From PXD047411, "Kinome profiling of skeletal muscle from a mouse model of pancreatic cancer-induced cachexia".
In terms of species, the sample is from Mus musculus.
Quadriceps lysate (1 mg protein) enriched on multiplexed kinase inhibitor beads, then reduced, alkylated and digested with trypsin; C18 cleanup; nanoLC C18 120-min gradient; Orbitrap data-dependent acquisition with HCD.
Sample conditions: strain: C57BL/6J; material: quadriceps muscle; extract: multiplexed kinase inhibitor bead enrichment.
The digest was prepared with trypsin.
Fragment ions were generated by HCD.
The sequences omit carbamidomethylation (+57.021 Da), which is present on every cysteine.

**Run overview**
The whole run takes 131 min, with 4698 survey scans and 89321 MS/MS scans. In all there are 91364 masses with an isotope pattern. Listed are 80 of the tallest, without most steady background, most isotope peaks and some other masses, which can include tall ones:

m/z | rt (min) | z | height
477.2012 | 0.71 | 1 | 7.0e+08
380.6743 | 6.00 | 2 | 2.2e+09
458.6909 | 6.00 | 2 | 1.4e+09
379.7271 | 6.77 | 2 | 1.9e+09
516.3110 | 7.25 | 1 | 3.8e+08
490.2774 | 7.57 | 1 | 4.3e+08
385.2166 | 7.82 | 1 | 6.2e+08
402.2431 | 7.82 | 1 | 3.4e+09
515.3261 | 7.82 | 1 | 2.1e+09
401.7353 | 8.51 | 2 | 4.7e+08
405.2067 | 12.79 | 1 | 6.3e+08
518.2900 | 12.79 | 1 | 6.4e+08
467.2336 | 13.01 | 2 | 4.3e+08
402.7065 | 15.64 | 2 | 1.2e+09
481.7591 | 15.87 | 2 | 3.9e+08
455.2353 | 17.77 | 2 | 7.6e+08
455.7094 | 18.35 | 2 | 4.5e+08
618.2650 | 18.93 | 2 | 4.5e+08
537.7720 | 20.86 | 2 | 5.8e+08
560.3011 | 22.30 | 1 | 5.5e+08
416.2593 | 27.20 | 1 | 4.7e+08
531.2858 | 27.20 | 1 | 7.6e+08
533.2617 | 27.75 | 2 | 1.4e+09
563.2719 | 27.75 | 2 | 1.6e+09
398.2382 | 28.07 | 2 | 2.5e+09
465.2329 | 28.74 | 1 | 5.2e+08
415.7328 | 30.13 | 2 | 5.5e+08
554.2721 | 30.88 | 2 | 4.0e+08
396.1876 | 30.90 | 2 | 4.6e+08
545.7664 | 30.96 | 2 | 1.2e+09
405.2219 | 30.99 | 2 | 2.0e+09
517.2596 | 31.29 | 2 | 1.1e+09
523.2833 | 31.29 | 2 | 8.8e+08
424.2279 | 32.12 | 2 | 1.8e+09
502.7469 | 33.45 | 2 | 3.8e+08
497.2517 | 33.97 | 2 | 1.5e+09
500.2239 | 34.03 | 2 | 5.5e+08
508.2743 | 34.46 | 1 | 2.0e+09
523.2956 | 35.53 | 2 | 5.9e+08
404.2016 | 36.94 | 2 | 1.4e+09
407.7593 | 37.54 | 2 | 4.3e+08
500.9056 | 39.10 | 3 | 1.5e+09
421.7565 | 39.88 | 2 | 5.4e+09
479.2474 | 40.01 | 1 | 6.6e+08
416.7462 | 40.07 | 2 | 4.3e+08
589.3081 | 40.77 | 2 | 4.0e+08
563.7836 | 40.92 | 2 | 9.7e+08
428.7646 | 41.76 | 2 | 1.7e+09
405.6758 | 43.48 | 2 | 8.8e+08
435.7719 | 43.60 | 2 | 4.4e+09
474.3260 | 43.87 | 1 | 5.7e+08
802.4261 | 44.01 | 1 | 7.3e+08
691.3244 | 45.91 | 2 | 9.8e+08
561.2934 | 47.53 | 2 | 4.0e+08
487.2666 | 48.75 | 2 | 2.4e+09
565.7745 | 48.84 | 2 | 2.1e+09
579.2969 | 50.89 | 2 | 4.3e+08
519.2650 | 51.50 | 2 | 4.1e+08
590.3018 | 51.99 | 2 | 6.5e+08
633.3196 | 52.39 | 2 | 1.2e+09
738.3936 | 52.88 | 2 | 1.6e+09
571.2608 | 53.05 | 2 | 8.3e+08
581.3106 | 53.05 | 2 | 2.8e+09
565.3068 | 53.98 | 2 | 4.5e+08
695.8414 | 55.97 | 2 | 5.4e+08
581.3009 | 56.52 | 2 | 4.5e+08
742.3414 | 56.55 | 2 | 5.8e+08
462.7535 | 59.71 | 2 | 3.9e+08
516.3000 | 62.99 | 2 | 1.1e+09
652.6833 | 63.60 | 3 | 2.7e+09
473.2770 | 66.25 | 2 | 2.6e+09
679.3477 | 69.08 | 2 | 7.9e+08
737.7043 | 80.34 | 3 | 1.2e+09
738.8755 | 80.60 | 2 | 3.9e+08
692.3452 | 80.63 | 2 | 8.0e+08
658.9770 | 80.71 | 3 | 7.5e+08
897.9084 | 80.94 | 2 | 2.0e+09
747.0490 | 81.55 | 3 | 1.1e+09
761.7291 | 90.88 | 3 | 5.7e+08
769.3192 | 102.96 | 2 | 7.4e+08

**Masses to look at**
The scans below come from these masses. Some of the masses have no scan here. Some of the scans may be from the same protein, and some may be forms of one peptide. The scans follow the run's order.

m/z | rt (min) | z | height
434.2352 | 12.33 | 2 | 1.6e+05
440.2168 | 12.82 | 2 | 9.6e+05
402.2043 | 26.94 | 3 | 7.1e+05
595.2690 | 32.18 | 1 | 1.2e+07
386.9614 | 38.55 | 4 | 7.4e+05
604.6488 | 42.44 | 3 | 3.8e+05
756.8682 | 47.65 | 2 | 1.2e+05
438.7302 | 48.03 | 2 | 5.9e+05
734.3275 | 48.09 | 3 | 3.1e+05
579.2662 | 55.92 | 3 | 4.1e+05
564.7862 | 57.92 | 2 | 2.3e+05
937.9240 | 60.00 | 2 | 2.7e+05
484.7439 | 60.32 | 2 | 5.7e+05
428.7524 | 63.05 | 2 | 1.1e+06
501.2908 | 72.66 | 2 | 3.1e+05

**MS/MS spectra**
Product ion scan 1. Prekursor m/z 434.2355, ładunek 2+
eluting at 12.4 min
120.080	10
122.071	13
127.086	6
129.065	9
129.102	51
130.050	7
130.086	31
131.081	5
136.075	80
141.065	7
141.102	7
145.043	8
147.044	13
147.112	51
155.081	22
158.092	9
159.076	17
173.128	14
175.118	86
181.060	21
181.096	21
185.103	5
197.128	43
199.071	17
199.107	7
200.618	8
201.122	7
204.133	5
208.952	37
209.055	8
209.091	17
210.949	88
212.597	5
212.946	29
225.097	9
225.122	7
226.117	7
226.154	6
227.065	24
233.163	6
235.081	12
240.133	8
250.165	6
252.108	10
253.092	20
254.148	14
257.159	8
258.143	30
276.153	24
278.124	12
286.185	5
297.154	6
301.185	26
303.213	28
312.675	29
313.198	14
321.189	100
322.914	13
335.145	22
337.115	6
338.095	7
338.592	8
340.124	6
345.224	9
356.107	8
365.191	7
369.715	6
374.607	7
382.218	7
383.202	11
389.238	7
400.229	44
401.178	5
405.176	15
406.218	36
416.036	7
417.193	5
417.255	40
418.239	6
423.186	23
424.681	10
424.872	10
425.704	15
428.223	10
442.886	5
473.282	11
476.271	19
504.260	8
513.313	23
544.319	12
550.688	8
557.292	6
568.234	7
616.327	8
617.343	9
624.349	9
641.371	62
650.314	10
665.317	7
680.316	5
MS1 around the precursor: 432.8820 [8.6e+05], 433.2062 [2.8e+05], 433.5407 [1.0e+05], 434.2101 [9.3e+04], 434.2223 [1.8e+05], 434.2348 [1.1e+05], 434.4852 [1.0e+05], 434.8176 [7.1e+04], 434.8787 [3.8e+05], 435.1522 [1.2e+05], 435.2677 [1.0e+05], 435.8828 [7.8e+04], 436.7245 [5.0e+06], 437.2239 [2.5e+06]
Top candidate: EPPAQAVR (0.99)
Source protein: Striated muscle-specific serine/threonine-protein kinase (Speg, Q62407)
Peaks accounted for:
158.092,y1-NH3
175.118,y1
199.107,a2
209.091,b2-H2O
257.159,y2-NH3
297.154,int PAQ
312.675,y6-NH3 2+
321.189,y6 2+
345.224,y3
369.715,y7 2+
473.282,y4
544.319,y5
624.349,y6-NH3
641.371,y6

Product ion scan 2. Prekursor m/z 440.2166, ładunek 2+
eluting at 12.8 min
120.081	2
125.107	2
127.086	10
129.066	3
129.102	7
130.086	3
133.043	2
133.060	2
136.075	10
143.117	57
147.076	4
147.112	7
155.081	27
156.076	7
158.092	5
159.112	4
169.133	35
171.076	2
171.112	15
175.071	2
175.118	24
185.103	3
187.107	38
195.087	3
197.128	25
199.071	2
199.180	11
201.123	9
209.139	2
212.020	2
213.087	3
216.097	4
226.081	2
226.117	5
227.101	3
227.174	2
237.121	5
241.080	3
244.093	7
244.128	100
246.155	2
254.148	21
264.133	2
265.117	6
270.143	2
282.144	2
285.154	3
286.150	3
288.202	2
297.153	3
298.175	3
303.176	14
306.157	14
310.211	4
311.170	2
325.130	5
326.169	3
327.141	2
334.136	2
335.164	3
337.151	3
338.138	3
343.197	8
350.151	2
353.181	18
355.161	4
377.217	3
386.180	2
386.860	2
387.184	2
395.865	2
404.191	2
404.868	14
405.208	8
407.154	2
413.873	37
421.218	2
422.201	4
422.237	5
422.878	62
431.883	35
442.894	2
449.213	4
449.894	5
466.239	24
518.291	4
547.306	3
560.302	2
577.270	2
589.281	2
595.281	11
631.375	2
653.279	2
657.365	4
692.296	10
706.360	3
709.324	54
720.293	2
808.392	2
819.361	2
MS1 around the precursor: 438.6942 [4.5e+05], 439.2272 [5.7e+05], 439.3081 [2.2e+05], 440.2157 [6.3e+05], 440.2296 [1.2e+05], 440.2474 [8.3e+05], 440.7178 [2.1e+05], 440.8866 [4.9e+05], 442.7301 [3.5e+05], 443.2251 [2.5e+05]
Top candidate: AVNEYGAR (0.99)
Source protein: Striated muscle-specific serine/threonine-protein kinase (Speg, Q62407)
Peaks accounted for:
136.075,imm Y
143.117,a2
158.092,y1-NH3
171.112,b2
175.118,y1
246.155,y2
285.154,b3
286.150,y3-NH3
303.176,y3
355.161,y6 2+
407.154,int NEY
449.213,y4-NH3
466.239,y4
595.281,y5
692.296,y6-NH3
709.324,y6
808.392,y7

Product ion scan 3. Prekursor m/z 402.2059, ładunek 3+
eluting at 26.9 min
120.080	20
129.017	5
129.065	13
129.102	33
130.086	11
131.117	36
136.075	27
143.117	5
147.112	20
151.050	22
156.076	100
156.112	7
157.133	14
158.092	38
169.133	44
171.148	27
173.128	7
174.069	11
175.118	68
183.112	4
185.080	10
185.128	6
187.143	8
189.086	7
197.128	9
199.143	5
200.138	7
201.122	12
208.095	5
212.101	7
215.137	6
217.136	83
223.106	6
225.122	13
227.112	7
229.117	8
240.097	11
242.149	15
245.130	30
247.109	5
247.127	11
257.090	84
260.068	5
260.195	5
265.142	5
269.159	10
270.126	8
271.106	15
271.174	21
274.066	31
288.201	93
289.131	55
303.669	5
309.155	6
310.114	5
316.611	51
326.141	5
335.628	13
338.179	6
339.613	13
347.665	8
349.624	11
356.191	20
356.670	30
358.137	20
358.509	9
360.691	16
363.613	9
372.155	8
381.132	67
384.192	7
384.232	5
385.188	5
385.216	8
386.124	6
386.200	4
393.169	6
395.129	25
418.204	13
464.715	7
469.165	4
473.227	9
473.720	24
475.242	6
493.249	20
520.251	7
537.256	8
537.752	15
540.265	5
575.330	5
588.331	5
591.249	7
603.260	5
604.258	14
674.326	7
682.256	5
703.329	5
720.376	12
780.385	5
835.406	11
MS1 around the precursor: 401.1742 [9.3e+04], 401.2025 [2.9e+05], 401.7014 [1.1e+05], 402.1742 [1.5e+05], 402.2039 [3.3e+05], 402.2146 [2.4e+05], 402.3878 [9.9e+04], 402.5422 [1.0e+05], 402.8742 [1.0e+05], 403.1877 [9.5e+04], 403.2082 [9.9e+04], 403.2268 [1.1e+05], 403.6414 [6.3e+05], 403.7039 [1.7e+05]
Top candidate: LQQDGGLHSLH (0.99)
Source protein: a variant or close relative of Striated muscle-specific serine/threonine-protein kinase (Speg, Q62407)
Peaks accounted for:
156.076,y1
225.122,b2-NH3
242.149,b2
247.127,y4 2+
269.159,y2
303.669,y5 2+
338.179,y3-H2O
356.191,y3
360.691,y7 2+
418.204,y8 2+
473.227,y9-H2O 2+
473.720,y9-NH3 2+
475.242,y4-H2O
493.249,y4
537.256,y10-H2O 2+
537.752,y10-NH3 2+
720.376,y7
835.406,y8

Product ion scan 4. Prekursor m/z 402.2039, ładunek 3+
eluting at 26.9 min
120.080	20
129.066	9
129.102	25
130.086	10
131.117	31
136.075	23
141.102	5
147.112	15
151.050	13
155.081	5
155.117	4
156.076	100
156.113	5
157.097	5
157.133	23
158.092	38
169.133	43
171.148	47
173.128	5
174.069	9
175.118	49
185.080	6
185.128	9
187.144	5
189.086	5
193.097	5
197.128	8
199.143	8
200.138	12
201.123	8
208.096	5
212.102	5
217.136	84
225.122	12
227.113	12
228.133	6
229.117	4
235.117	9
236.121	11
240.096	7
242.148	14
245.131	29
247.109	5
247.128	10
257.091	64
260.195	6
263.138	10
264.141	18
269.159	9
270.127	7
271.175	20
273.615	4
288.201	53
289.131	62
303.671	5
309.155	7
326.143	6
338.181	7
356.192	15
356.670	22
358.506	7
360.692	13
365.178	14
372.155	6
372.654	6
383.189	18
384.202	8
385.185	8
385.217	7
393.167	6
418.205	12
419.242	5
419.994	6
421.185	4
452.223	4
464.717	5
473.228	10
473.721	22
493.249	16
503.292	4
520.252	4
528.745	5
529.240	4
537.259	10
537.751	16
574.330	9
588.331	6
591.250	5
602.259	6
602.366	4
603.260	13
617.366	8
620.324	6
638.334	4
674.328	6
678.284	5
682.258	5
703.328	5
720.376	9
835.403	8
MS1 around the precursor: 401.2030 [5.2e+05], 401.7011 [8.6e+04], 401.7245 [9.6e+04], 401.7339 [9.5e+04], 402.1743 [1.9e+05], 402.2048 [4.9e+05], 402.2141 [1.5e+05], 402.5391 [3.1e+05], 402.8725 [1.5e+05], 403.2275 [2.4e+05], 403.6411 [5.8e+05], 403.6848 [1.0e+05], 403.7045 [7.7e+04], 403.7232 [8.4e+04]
Same precursor as scan 3 and at about the same time. Shared peaks include that scan's y3, y4, y4 2+, y5 2+, y7, y7 2+, y8 and y8 2+.
Top candidate: LQQDGGLHSLH (0.99)
Source protein: a variant or close relative of Striated muscle-specific serine/threonine-protein kinase (Speg, Q62407)
Peaks accounted for:
156.076,y1
225.122,b2-NH3
228.133,int GGL
242.148,b2
247.128,y4 2+
269.159,y2
303.671,y5 2+
338.181,y3-H2O
356.192,y3
360.692,y7 2+
418.205,y8 2+
473.228,y9-H2O 2+
473.721,y9-NH3 2+
493.249,y4
537.259,y10-H2O 2+
537.751,y10-NH3 2+
720.376,y7
835.403,y8

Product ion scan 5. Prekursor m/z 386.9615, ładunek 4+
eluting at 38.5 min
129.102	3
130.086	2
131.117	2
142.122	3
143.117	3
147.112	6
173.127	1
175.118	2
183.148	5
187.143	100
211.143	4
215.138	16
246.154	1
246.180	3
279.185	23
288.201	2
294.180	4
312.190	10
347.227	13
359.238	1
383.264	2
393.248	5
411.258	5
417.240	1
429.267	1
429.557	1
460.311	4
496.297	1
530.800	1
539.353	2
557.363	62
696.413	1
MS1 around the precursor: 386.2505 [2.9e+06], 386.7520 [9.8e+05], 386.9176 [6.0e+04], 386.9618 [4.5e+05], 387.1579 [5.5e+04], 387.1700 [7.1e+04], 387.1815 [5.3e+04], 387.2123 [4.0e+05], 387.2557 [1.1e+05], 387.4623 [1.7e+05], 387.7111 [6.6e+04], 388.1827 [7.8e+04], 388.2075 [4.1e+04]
Compared with scan 3, the neutral mass is about 340.22 Da heavier. Shifted by that mass, divided by the ion's charge: that scan's y1 to 496.297 (y4 here), y3 to 696.413 (y6 here), y4 2+ to 417.240 (y7 2+ here), y7 2+ to 530.800 (y10 2+ here).
Top candidate: LQQDGGLHSLHIAR (0.90)
Source protein: a variant or close relative of Striated muscle-specific serine/threonine-protein kinase (Speg, Q62407)
Peaks accounted for:
175.118,y1
246.154,y2
359.238,y3
417.240,y7 2+
496.297,y4
530.800,y10 2+
696.413,y6

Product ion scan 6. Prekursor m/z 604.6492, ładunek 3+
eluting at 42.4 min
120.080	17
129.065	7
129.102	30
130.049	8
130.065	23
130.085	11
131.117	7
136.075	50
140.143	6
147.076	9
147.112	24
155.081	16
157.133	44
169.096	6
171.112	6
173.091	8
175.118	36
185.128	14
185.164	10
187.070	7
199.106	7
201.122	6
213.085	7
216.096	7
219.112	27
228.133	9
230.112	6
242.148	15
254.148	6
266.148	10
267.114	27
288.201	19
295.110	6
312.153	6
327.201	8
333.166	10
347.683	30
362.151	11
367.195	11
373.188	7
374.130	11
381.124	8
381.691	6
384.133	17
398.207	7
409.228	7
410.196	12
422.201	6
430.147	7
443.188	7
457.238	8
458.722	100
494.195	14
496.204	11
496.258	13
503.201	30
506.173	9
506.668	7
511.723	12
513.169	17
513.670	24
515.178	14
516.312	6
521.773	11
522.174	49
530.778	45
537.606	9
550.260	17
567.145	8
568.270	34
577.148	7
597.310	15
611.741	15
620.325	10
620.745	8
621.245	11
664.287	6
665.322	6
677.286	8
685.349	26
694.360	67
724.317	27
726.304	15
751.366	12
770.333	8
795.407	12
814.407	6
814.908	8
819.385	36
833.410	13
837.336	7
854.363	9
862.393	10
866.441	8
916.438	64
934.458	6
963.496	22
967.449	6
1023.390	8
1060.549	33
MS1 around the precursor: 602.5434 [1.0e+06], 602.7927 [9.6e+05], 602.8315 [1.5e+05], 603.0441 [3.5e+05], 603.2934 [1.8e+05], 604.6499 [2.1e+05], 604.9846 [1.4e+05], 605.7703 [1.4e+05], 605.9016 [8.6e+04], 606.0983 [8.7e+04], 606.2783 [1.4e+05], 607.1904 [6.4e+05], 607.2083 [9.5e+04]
Top candidate: ALPGPSTQPPATPTSPHR (0.99)
Source protein: Striated muscle-specific serine/threonine-protein kinase (Speg, Q62407)
Peaks accounted for:
157.133,a2
175.118,y1
185.128,b2
266.148,int PPA
347.683,y6 2+
367.195,int PPAT
398.207,y7 2+
409.228,y3
496.258,y4
521.773,y10-H2O 2+
530.778,y10 2+
568.270,int PGPSTQ
597.310,y5
694.360,y6
795.407,y7
814.407,y16 2+
814.908,y16 2+ 13C
866.441,y8
963.496,y9
1060.549,y10

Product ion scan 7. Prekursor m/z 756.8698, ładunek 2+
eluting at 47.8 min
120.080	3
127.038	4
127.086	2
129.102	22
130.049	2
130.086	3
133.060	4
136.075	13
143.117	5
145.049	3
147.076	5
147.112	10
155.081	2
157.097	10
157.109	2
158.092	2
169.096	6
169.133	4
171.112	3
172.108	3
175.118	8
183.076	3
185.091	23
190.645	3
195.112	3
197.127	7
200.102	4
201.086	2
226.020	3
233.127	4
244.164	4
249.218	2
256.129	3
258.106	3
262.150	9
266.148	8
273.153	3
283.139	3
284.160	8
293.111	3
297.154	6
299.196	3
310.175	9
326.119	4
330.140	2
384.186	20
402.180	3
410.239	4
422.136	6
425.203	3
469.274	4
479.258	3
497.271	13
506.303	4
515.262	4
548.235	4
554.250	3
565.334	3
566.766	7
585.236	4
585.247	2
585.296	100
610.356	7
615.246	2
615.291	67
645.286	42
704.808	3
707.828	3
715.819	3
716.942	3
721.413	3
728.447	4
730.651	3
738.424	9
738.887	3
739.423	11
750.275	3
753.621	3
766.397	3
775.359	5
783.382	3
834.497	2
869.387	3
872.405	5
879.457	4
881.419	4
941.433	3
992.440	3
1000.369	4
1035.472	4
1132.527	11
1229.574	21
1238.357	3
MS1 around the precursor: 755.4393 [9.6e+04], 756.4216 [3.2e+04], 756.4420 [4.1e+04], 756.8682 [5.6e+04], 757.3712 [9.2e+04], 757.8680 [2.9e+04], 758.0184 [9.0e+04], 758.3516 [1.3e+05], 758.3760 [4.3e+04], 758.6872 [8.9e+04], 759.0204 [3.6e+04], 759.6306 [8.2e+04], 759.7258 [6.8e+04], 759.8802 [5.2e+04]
Top candidate: SPVPPYTADPPESR (0.99)
Source protein: Striated muscle-specific serine/threonine-protein kinase (Speg, Q62407)
Peaks accounted for:
136.075,imm Y
157.097,a2
157.109,y1-H2O
158.092,y1-NH3
169.133,int PV-CO
175.118,y1
185.091,b2
195.112,int PP
197.127,int PV
262.150,y2
266.148,b3-H2O
284.160,b3
548.235,int PYTAD
566.766,y10 2+
585.296,y5
615.291,y11 2+
645.286,int PPYTAD
872.405,y8
1035.472,y9
1132.527,y10
1229.574,y11

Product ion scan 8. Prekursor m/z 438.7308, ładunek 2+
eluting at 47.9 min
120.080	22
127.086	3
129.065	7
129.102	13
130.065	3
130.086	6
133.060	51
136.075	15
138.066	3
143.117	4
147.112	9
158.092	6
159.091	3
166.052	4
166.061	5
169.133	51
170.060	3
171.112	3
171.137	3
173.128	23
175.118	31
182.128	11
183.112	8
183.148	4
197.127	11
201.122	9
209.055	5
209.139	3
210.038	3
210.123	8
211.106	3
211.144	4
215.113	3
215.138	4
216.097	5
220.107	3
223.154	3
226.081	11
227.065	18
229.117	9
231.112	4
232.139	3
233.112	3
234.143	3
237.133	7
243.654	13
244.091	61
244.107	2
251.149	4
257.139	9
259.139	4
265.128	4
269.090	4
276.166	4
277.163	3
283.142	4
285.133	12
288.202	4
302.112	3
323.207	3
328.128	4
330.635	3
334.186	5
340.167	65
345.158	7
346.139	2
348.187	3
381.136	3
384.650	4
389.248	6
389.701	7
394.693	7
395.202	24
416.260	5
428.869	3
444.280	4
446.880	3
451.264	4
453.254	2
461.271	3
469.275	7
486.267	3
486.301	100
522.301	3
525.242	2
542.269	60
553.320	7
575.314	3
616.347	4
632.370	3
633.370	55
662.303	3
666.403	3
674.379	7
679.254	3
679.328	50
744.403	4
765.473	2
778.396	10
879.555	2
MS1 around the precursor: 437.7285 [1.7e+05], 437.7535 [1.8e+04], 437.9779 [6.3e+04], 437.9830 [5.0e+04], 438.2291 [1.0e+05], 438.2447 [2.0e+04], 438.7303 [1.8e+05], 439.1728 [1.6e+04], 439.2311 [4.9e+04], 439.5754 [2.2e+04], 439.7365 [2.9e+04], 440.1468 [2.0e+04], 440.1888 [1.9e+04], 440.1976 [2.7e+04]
Top candidate: DQFPLTR (0.99)
Source protein: Striated muscle-specific serine/threonine-protein kinase (Speg, Q62407)
Peaks accounted for:
120.080,imm F
158.092,y1-NH3
175.118,y1
216.097,a2
226.081,b2-H2O
227.065,b2-NH3
243.654,y4 2+
244.091,b2
259.139,y2-NH3
276.166,y2
389.248,y3
469.275,y4-NH3
486.267,int QFPL
486.301,y4
616.347,y5-NH3
633.370,y5
744.403,y6-NH3
Likely co-fragmented peptide: TPGAM[+15.9949]EHELVLHQLR (4+), giving y2 288.202, y3 416.260, y4 553.320, y5 666.403, y6 765.473

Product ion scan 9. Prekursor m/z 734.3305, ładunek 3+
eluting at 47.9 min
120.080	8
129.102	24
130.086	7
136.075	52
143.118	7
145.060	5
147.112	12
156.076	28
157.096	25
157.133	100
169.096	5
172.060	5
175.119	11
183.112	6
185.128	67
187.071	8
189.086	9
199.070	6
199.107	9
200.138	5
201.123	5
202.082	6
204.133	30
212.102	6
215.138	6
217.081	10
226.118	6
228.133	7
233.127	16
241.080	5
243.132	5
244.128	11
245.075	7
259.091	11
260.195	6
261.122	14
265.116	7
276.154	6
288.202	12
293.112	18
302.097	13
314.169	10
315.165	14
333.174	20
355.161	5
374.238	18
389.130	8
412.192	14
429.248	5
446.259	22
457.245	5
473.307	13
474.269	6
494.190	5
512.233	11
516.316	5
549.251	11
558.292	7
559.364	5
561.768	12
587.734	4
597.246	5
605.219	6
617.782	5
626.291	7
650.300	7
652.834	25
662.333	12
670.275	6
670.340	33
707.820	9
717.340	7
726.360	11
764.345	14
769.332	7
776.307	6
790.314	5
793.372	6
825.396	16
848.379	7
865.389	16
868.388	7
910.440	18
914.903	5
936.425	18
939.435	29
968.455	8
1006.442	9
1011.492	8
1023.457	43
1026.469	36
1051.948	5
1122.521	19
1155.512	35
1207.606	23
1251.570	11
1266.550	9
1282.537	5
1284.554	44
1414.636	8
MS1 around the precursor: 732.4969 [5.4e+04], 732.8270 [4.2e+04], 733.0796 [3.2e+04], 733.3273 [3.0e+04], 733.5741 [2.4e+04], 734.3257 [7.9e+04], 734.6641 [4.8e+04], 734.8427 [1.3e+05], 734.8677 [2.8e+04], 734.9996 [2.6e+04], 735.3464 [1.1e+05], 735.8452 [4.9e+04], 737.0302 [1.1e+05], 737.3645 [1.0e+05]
Top candidate: VGSEDEGLYEVSATNTHGQAH (0.99)
Source protein: Striated muscle-specific serine/threonine-protein kinase (Speg, Q62407)
Peaks accounted for:
129.102,a2
136.075,imm Y
156.076,y1
157.096,b2
226.118,b3-H2O
244.128,b3
302.097,int DEG
355.161,b4-H2O
389.130,int GSED
412.192,y4
512.233,y10 2+
549.251,y5
561.768,y11 2+
617.782,y12-NH3 2+
626.291,y12 2+
650.300,y6
707.820,y13 2+
764.345,y7
769.332,b8-H2O
865.389,y8
914.903,y17 2+
936.425,y9
1006.442,y10-NH3
1023.457,y10
1122.521,y11
1251.570,y12
1414.636,y13

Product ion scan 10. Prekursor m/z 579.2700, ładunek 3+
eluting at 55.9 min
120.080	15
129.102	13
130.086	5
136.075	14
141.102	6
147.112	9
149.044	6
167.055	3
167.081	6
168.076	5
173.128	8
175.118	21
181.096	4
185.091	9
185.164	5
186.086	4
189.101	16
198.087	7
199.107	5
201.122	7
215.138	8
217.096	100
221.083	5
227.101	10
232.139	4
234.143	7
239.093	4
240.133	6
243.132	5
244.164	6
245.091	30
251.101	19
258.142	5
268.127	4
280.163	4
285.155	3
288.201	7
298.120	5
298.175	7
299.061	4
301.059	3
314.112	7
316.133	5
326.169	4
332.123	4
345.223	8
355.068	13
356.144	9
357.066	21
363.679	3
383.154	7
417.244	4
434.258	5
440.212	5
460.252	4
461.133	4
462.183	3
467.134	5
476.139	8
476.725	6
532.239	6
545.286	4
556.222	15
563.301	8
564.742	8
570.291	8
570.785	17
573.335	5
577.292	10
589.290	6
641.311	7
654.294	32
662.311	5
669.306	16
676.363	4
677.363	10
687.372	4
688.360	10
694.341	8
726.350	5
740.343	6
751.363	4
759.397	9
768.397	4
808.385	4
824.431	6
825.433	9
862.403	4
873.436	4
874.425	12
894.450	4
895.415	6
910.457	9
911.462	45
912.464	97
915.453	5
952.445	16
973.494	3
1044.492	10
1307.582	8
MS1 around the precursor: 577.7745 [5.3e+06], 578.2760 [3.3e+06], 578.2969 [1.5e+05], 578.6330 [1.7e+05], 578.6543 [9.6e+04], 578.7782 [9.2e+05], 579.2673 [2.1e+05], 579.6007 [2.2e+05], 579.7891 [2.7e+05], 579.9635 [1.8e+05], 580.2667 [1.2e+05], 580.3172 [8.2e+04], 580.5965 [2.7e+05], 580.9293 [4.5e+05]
Top candidate: MPSIPEEPEHGDLER (0.90)
Source protein: Striated muscle-specific serine/threonine-protein kinase (Speg, Q62407)
Peaks accounted for:
175.118,y1
298.120,b3-H2O
316.133,b3
363.679,y6 2+
417.244,y3
476.725,y8 2+
532.239,y9-H2O 2+
589.290,y5
654.294,y11 2+
726.350,y6
952.445,y8
1307.582,y11

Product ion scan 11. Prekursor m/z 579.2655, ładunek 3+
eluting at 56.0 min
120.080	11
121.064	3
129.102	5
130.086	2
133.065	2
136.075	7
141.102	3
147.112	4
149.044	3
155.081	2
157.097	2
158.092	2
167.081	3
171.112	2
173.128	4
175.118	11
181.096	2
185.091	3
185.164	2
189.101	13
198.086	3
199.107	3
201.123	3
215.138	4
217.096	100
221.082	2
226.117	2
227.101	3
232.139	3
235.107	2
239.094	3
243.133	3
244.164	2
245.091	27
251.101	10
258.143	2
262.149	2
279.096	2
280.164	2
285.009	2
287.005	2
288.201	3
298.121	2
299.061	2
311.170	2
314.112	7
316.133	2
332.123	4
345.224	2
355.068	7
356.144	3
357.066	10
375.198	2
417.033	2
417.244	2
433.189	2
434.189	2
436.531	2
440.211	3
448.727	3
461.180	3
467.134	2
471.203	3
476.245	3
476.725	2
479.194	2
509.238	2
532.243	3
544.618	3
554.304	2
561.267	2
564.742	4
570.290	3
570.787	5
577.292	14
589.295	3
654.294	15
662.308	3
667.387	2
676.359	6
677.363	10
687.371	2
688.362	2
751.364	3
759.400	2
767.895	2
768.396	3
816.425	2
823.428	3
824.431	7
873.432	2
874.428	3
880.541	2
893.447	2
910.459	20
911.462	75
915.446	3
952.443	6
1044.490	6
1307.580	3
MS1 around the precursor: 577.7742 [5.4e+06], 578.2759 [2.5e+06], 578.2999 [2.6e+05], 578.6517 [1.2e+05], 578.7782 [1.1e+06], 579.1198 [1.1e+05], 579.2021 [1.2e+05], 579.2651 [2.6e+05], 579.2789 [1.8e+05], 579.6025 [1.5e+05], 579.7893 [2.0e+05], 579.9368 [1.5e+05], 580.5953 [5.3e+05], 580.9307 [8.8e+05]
The same precursor as scan 10 and at about the same time. Shared peaks include that scan's b3, y1, y3, y5, y8, y8 2+, y11 and y11 2+.
Top candidate: MPSIPEEPEHGDLER (0.90)
Source protein: Striated muscle-specific serine/threonine-protein kinase (Speg, Q62407)
Peaks accounted for:
158.092,y1-NH3
175.118,y1
298.121,b3-H2O
316.133,b3
417.244,y3
476.725,y8 2+
532.243,y9-H2O 2+
589.295,y5
654.294,y11 2+
952.443,y8
1307.580,y11

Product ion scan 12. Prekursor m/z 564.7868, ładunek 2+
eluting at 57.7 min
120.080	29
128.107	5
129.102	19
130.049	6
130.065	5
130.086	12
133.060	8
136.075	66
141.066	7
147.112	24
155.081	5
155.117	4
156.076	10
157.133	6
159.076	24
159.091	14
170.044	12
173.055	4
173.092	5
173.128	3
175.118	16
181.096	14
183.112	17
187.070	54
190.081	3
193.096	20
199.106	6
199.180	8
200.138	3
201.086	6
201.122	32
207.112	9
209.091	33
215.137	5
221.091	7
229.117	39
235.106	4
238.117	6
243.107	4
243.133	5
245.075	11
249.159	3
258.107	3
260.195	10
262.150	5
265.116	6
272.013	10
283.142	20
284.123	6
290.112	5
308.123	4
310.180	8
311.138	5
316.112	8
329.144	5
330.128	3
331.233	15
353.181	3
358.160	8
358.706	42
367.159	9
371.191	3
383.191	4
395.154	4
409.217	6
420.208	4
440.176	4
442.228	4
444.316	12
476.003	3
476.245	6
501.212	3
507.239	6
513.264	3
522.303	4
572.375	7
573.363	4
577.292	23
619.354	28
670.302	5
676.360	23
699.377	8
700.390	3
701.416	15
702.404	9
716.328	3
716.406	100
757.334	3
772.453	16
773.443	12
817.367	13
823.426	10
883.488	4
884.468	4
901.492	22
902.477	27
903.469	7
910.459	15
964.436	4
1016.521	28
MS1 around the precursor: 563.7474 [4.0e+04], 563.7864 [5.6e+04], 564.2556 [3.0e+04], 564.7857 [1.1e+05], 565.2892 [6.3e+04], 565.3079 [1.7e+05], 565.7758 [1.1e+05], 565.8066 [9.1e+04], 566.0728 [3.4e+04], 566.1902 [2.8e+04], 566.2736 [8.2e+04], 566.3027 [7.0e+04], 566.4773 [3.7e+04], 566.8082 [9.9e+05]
Top candidate: EPGEPPLFSR (0.99)
Source protein: Striated muscle-specific serine/threonine-protein kinase (Speg, Q62407)
Peaks accounted for:
120.080,imm F
175.118,y1
199.106,a2
209.091,b2-H2O
262.150,y2
284.123,b3
310.180,y5 2+
358.706,y6 2+
395.154,b4-H2O
409.217,y3
522.303,y4
619.354,y5
699.377,y6-NH3
716.406,y6
902.477,y8

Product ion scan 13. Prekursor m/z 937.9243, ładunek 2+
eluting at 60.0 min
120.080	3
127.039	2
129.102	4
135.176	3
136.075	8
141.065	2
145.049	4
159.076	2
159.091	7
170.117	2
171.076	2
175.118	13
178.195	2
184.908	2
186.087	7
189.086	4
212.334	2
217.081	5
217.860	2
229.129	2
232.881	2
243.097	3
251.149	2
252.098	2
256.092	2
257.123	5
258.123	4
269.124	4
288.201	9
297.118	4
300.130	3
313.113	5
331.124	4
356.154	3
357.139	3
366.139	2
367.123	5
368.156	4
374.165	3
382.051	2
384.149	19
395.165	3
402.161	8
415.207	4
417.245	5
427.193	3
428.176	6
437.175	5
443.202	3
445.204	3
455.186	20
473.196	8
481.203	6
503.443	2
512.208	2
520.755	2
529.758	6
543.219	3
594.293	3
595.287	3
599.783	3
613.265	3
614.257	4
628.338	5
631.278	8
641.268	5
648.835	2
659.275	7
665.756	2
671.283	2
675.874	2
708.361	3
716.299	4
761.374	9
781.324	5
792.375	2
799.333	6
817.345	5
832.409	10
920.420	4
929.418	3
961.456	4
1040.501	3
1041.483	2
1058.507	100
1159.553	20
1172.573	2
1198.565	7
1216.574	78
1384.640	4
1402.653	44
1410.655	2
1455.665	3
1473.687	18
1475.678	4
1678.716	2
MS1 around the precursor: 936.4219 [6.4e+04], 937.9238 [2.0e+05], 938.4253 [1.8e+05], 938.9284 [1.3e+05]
Top candidate: SEGGAAWGTPEASQEELR (0.99)
Source protein: Striated muscle-specific serine/threonine-protein kinase (Speg, Q62407)
Peaks accounted for:
141.065,int GT-H2O
159.076,int GT
159.091,imm W
175.118,y1
186.087,int GGA
189.086,a2
217.081,b2
256.092,b3-H2O
257.123,int GGAA
258.123,int AW
288.201,y2
313.113,b4-H2O
331.124,b4
374.165,a5
384.149,b5-H2O
402.161,b5
417.245,y3
445.204,a6
455.186,b6-H2O
473.196,b6
520.755,y9-H2O 2+
529.758,y9 2+
599.783,y11-H2O 2+
631.278,a7
641.268,b7-H2O
659.275,b7
716.299,b8
761.374,y6
792.375,y15-H2O 2+
799.333,b9-H2O
817.345,b9
832.409,y7
929.418,prec-NH3 2+
961.456,y8
1040.501,y9-H2O
1041.483,y9-NH3
1058.507,y9
1159.553,y10
1198.565,y11-H2O
1216.574,y11
1384.640,y12-H2O
1402.653,y12
1473.687,y13

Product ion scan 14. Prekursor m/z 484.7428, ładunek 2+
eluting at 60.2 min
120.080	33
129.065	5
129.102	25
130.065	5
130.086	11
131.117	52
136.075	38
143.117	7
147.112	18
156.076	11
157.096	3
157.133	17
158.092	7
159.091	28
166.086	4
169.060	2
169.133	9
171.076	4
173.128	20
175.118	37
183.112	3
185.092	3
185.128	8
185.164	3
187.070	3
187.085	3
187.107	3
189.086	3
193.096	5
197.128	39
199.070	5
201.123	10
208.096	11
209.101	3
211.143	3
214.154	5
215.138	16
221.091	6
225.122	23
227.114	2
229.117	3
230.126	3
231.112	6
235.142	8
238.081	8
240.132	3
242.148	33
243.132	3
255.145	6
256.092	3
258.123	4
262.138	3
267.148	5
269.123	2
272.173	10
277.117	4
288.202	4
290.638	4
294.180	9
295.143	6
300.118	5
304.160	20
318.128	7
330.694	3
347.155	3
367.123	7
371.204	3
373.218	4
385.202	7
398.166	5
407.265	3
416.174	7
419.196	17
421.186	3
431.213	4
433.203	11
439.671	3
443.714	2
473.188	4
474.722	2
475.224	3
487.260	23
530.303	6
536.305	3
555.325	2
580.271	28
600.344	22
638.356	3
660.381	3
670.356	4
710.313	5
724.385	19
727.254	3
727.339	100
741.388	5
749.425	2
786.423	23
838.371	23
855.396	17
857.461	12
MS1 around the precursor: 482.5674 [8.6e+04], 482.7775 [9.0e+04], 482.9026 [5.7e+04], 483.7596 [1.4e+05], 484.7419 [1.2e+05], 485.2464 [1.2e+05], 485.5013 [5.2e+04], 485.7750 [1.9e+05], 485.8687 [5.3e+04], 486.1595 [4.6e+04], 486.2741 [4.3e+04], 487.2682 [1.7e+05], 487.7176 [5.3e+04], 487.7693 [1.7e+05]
Top candidate: LQFFEER (0.99)
Source protein: Striated muscle-specific serine/threonine-protein kinase (Speg, Q62407)
Peaks accounted for:
120.080,imm F
158.092,y1-NH3
175.118,y1
214.154,a2
225.122,b2-NH3
242.148,b2
290.638,y4 2+
304.160,y2
371.204,b3-H2O
416.174,y3-NH3
419.196,y6-H2O 2+
433.203,y3
580.271,y4
710.313,y5-NH3
727.339,y5
838.371,y6-NH3
855.396,y6

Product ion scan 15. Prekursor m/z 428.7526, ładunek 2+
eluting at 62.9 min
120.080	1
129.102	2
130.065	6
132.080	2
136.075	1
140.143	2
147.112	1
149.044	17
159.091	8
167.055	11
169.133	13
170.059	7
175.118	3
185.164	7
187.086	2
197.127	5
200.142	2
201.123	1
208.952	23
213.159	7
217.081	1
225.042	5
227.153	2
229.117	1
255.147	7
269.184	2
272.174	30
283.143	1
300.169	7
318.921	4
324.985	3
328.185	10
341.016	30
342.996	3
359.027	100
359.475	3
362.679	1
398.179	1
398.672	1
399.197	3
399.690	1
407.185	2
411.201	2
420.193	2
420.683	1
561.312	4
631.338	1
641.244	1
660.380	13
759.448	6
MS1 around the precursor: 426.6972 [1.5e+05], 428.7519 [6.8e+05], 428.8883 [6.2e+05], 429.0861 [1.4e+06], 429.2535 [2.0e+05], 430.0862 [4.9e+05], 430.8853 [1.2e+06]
Top candidate: PVVSWLR (0.70)
Source protein: Striated muscle-specific serine/threonine-protein kinase (Speg, Q62407), if the peptide is right
Peaks accounted for:
159.091,imm W
169.133,a2
175.118,y1
197.127,b2
561.312,y4
660.380,y5
759.448,y6

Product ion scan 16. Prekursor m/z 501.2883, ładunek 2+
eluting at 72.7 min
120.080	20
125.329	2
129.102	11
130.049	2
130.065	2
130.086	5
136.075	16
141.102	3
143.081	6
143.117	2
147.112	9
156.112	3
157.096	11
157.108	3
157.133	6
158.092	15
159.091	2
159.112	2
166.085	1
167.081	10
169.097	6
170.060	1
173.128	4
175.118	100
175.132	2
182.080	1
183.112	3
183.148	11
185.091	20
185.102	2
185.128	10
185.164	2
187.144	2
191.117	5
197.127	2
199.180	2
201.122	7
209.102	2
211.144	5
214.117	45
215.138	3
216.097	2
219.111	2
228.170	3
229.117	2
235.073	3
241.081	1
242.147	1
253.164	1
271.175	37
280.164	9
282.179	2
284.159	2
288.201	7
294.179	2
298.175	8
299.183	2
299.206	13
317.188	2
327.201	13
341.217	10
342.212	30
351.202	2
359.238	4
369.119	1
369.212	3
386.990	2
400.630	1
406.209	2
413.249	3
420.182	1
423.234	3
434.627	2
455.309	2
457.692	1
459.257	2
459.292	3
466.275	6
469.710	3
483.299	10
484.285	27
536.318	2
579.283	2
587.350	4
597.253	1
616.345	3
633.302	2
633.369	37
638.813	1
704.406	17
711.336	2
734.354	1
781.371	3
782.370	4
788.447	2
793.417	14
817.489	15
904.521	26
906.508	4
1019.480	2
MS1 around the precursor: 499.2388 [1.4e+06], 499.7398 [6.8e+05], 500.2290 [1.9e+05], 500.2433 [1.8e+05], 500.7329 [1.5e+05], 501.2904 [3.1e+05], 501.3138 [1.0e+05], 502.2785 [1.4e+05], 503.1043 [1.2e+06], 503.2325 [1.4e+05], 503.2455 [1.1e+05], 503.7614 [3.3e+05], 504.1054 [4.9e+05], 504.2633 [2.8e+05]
Top candidate: PSLAPLFTR (0.99)
Source protein: Striated muscle-specific serine/threonine-protein kinase (Speg, Q62407)
Peaks accounted for:
120.080,imm F
141.102,int AP-CO
157.096,a2
157.108,y1-H2O
157.133,int LA-CO
158.092,y1-NH3
167.081,b2-H2O
169.097,int AP
173.128,int SL-CO
175.118,y1
183.112,int SL-H2O
183.148,int PL-CO
185.091,b2
185.128,int LA
201.122,int SL
211.144,int PL
280.164,b3-H2O
282.179,int LAP
298.175,b3
317.188,y5 2+
341.217,a4
351.202,b4-H2O
369.212,b4
406.209,y3-NH3
423.234,y3
459.257,int PLFT
536.318,y4
616.345,y5-NH3
633.369,y5
704.406,y6
817.489,y7
904.521,y8

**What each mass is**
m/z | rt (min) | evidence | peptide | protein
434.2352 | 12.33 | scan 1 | EPPAQAVR | Speg
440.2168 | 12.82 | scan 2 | AVNEYGAR | Speg
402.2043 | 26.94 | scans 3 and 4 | LQQDGGLHSLH | a variant or close relative of Speg
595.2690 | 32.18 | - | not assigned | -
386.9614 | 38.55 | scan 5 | LQQDGGLHSLHIAR | a variant or close relative of Speg
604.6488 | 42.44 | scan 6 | ALPGPSTQPPATPTSPHR | Speg
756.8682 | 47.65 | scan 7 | SPVPPYTADPPESR | Speg
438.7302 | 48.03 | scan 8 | DQFPLTR | Speg
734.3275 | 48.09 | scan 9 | VGSEDEGLYEVSATNTHGQAH | Speg
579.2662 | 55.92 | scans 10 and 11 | MPSIPEEPEHGDLER | Speg
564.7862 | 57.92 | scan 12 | EPGEPPLFSR | Speg
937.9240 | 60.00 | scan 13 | SEGGAAWGTPEASQEELR | Speg
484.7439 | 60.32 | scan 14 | LQFFEER | Speg
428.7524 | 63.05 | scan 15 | PVVSWLR (uncertain) | Speg, if the peptide is right
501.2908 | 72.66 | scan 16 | PSLAPLFTR | Speg

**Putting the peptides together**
- Scans 1, 2, 3, 4, 5, 6, 7, 8, 9, 10, 11, 12, 13, 14 and 16: 13 peptides of Striated muscle-specific serine/threonine-protein kinase (Speg, Q62407) or of its close relatives. Scan 15 may belong here too.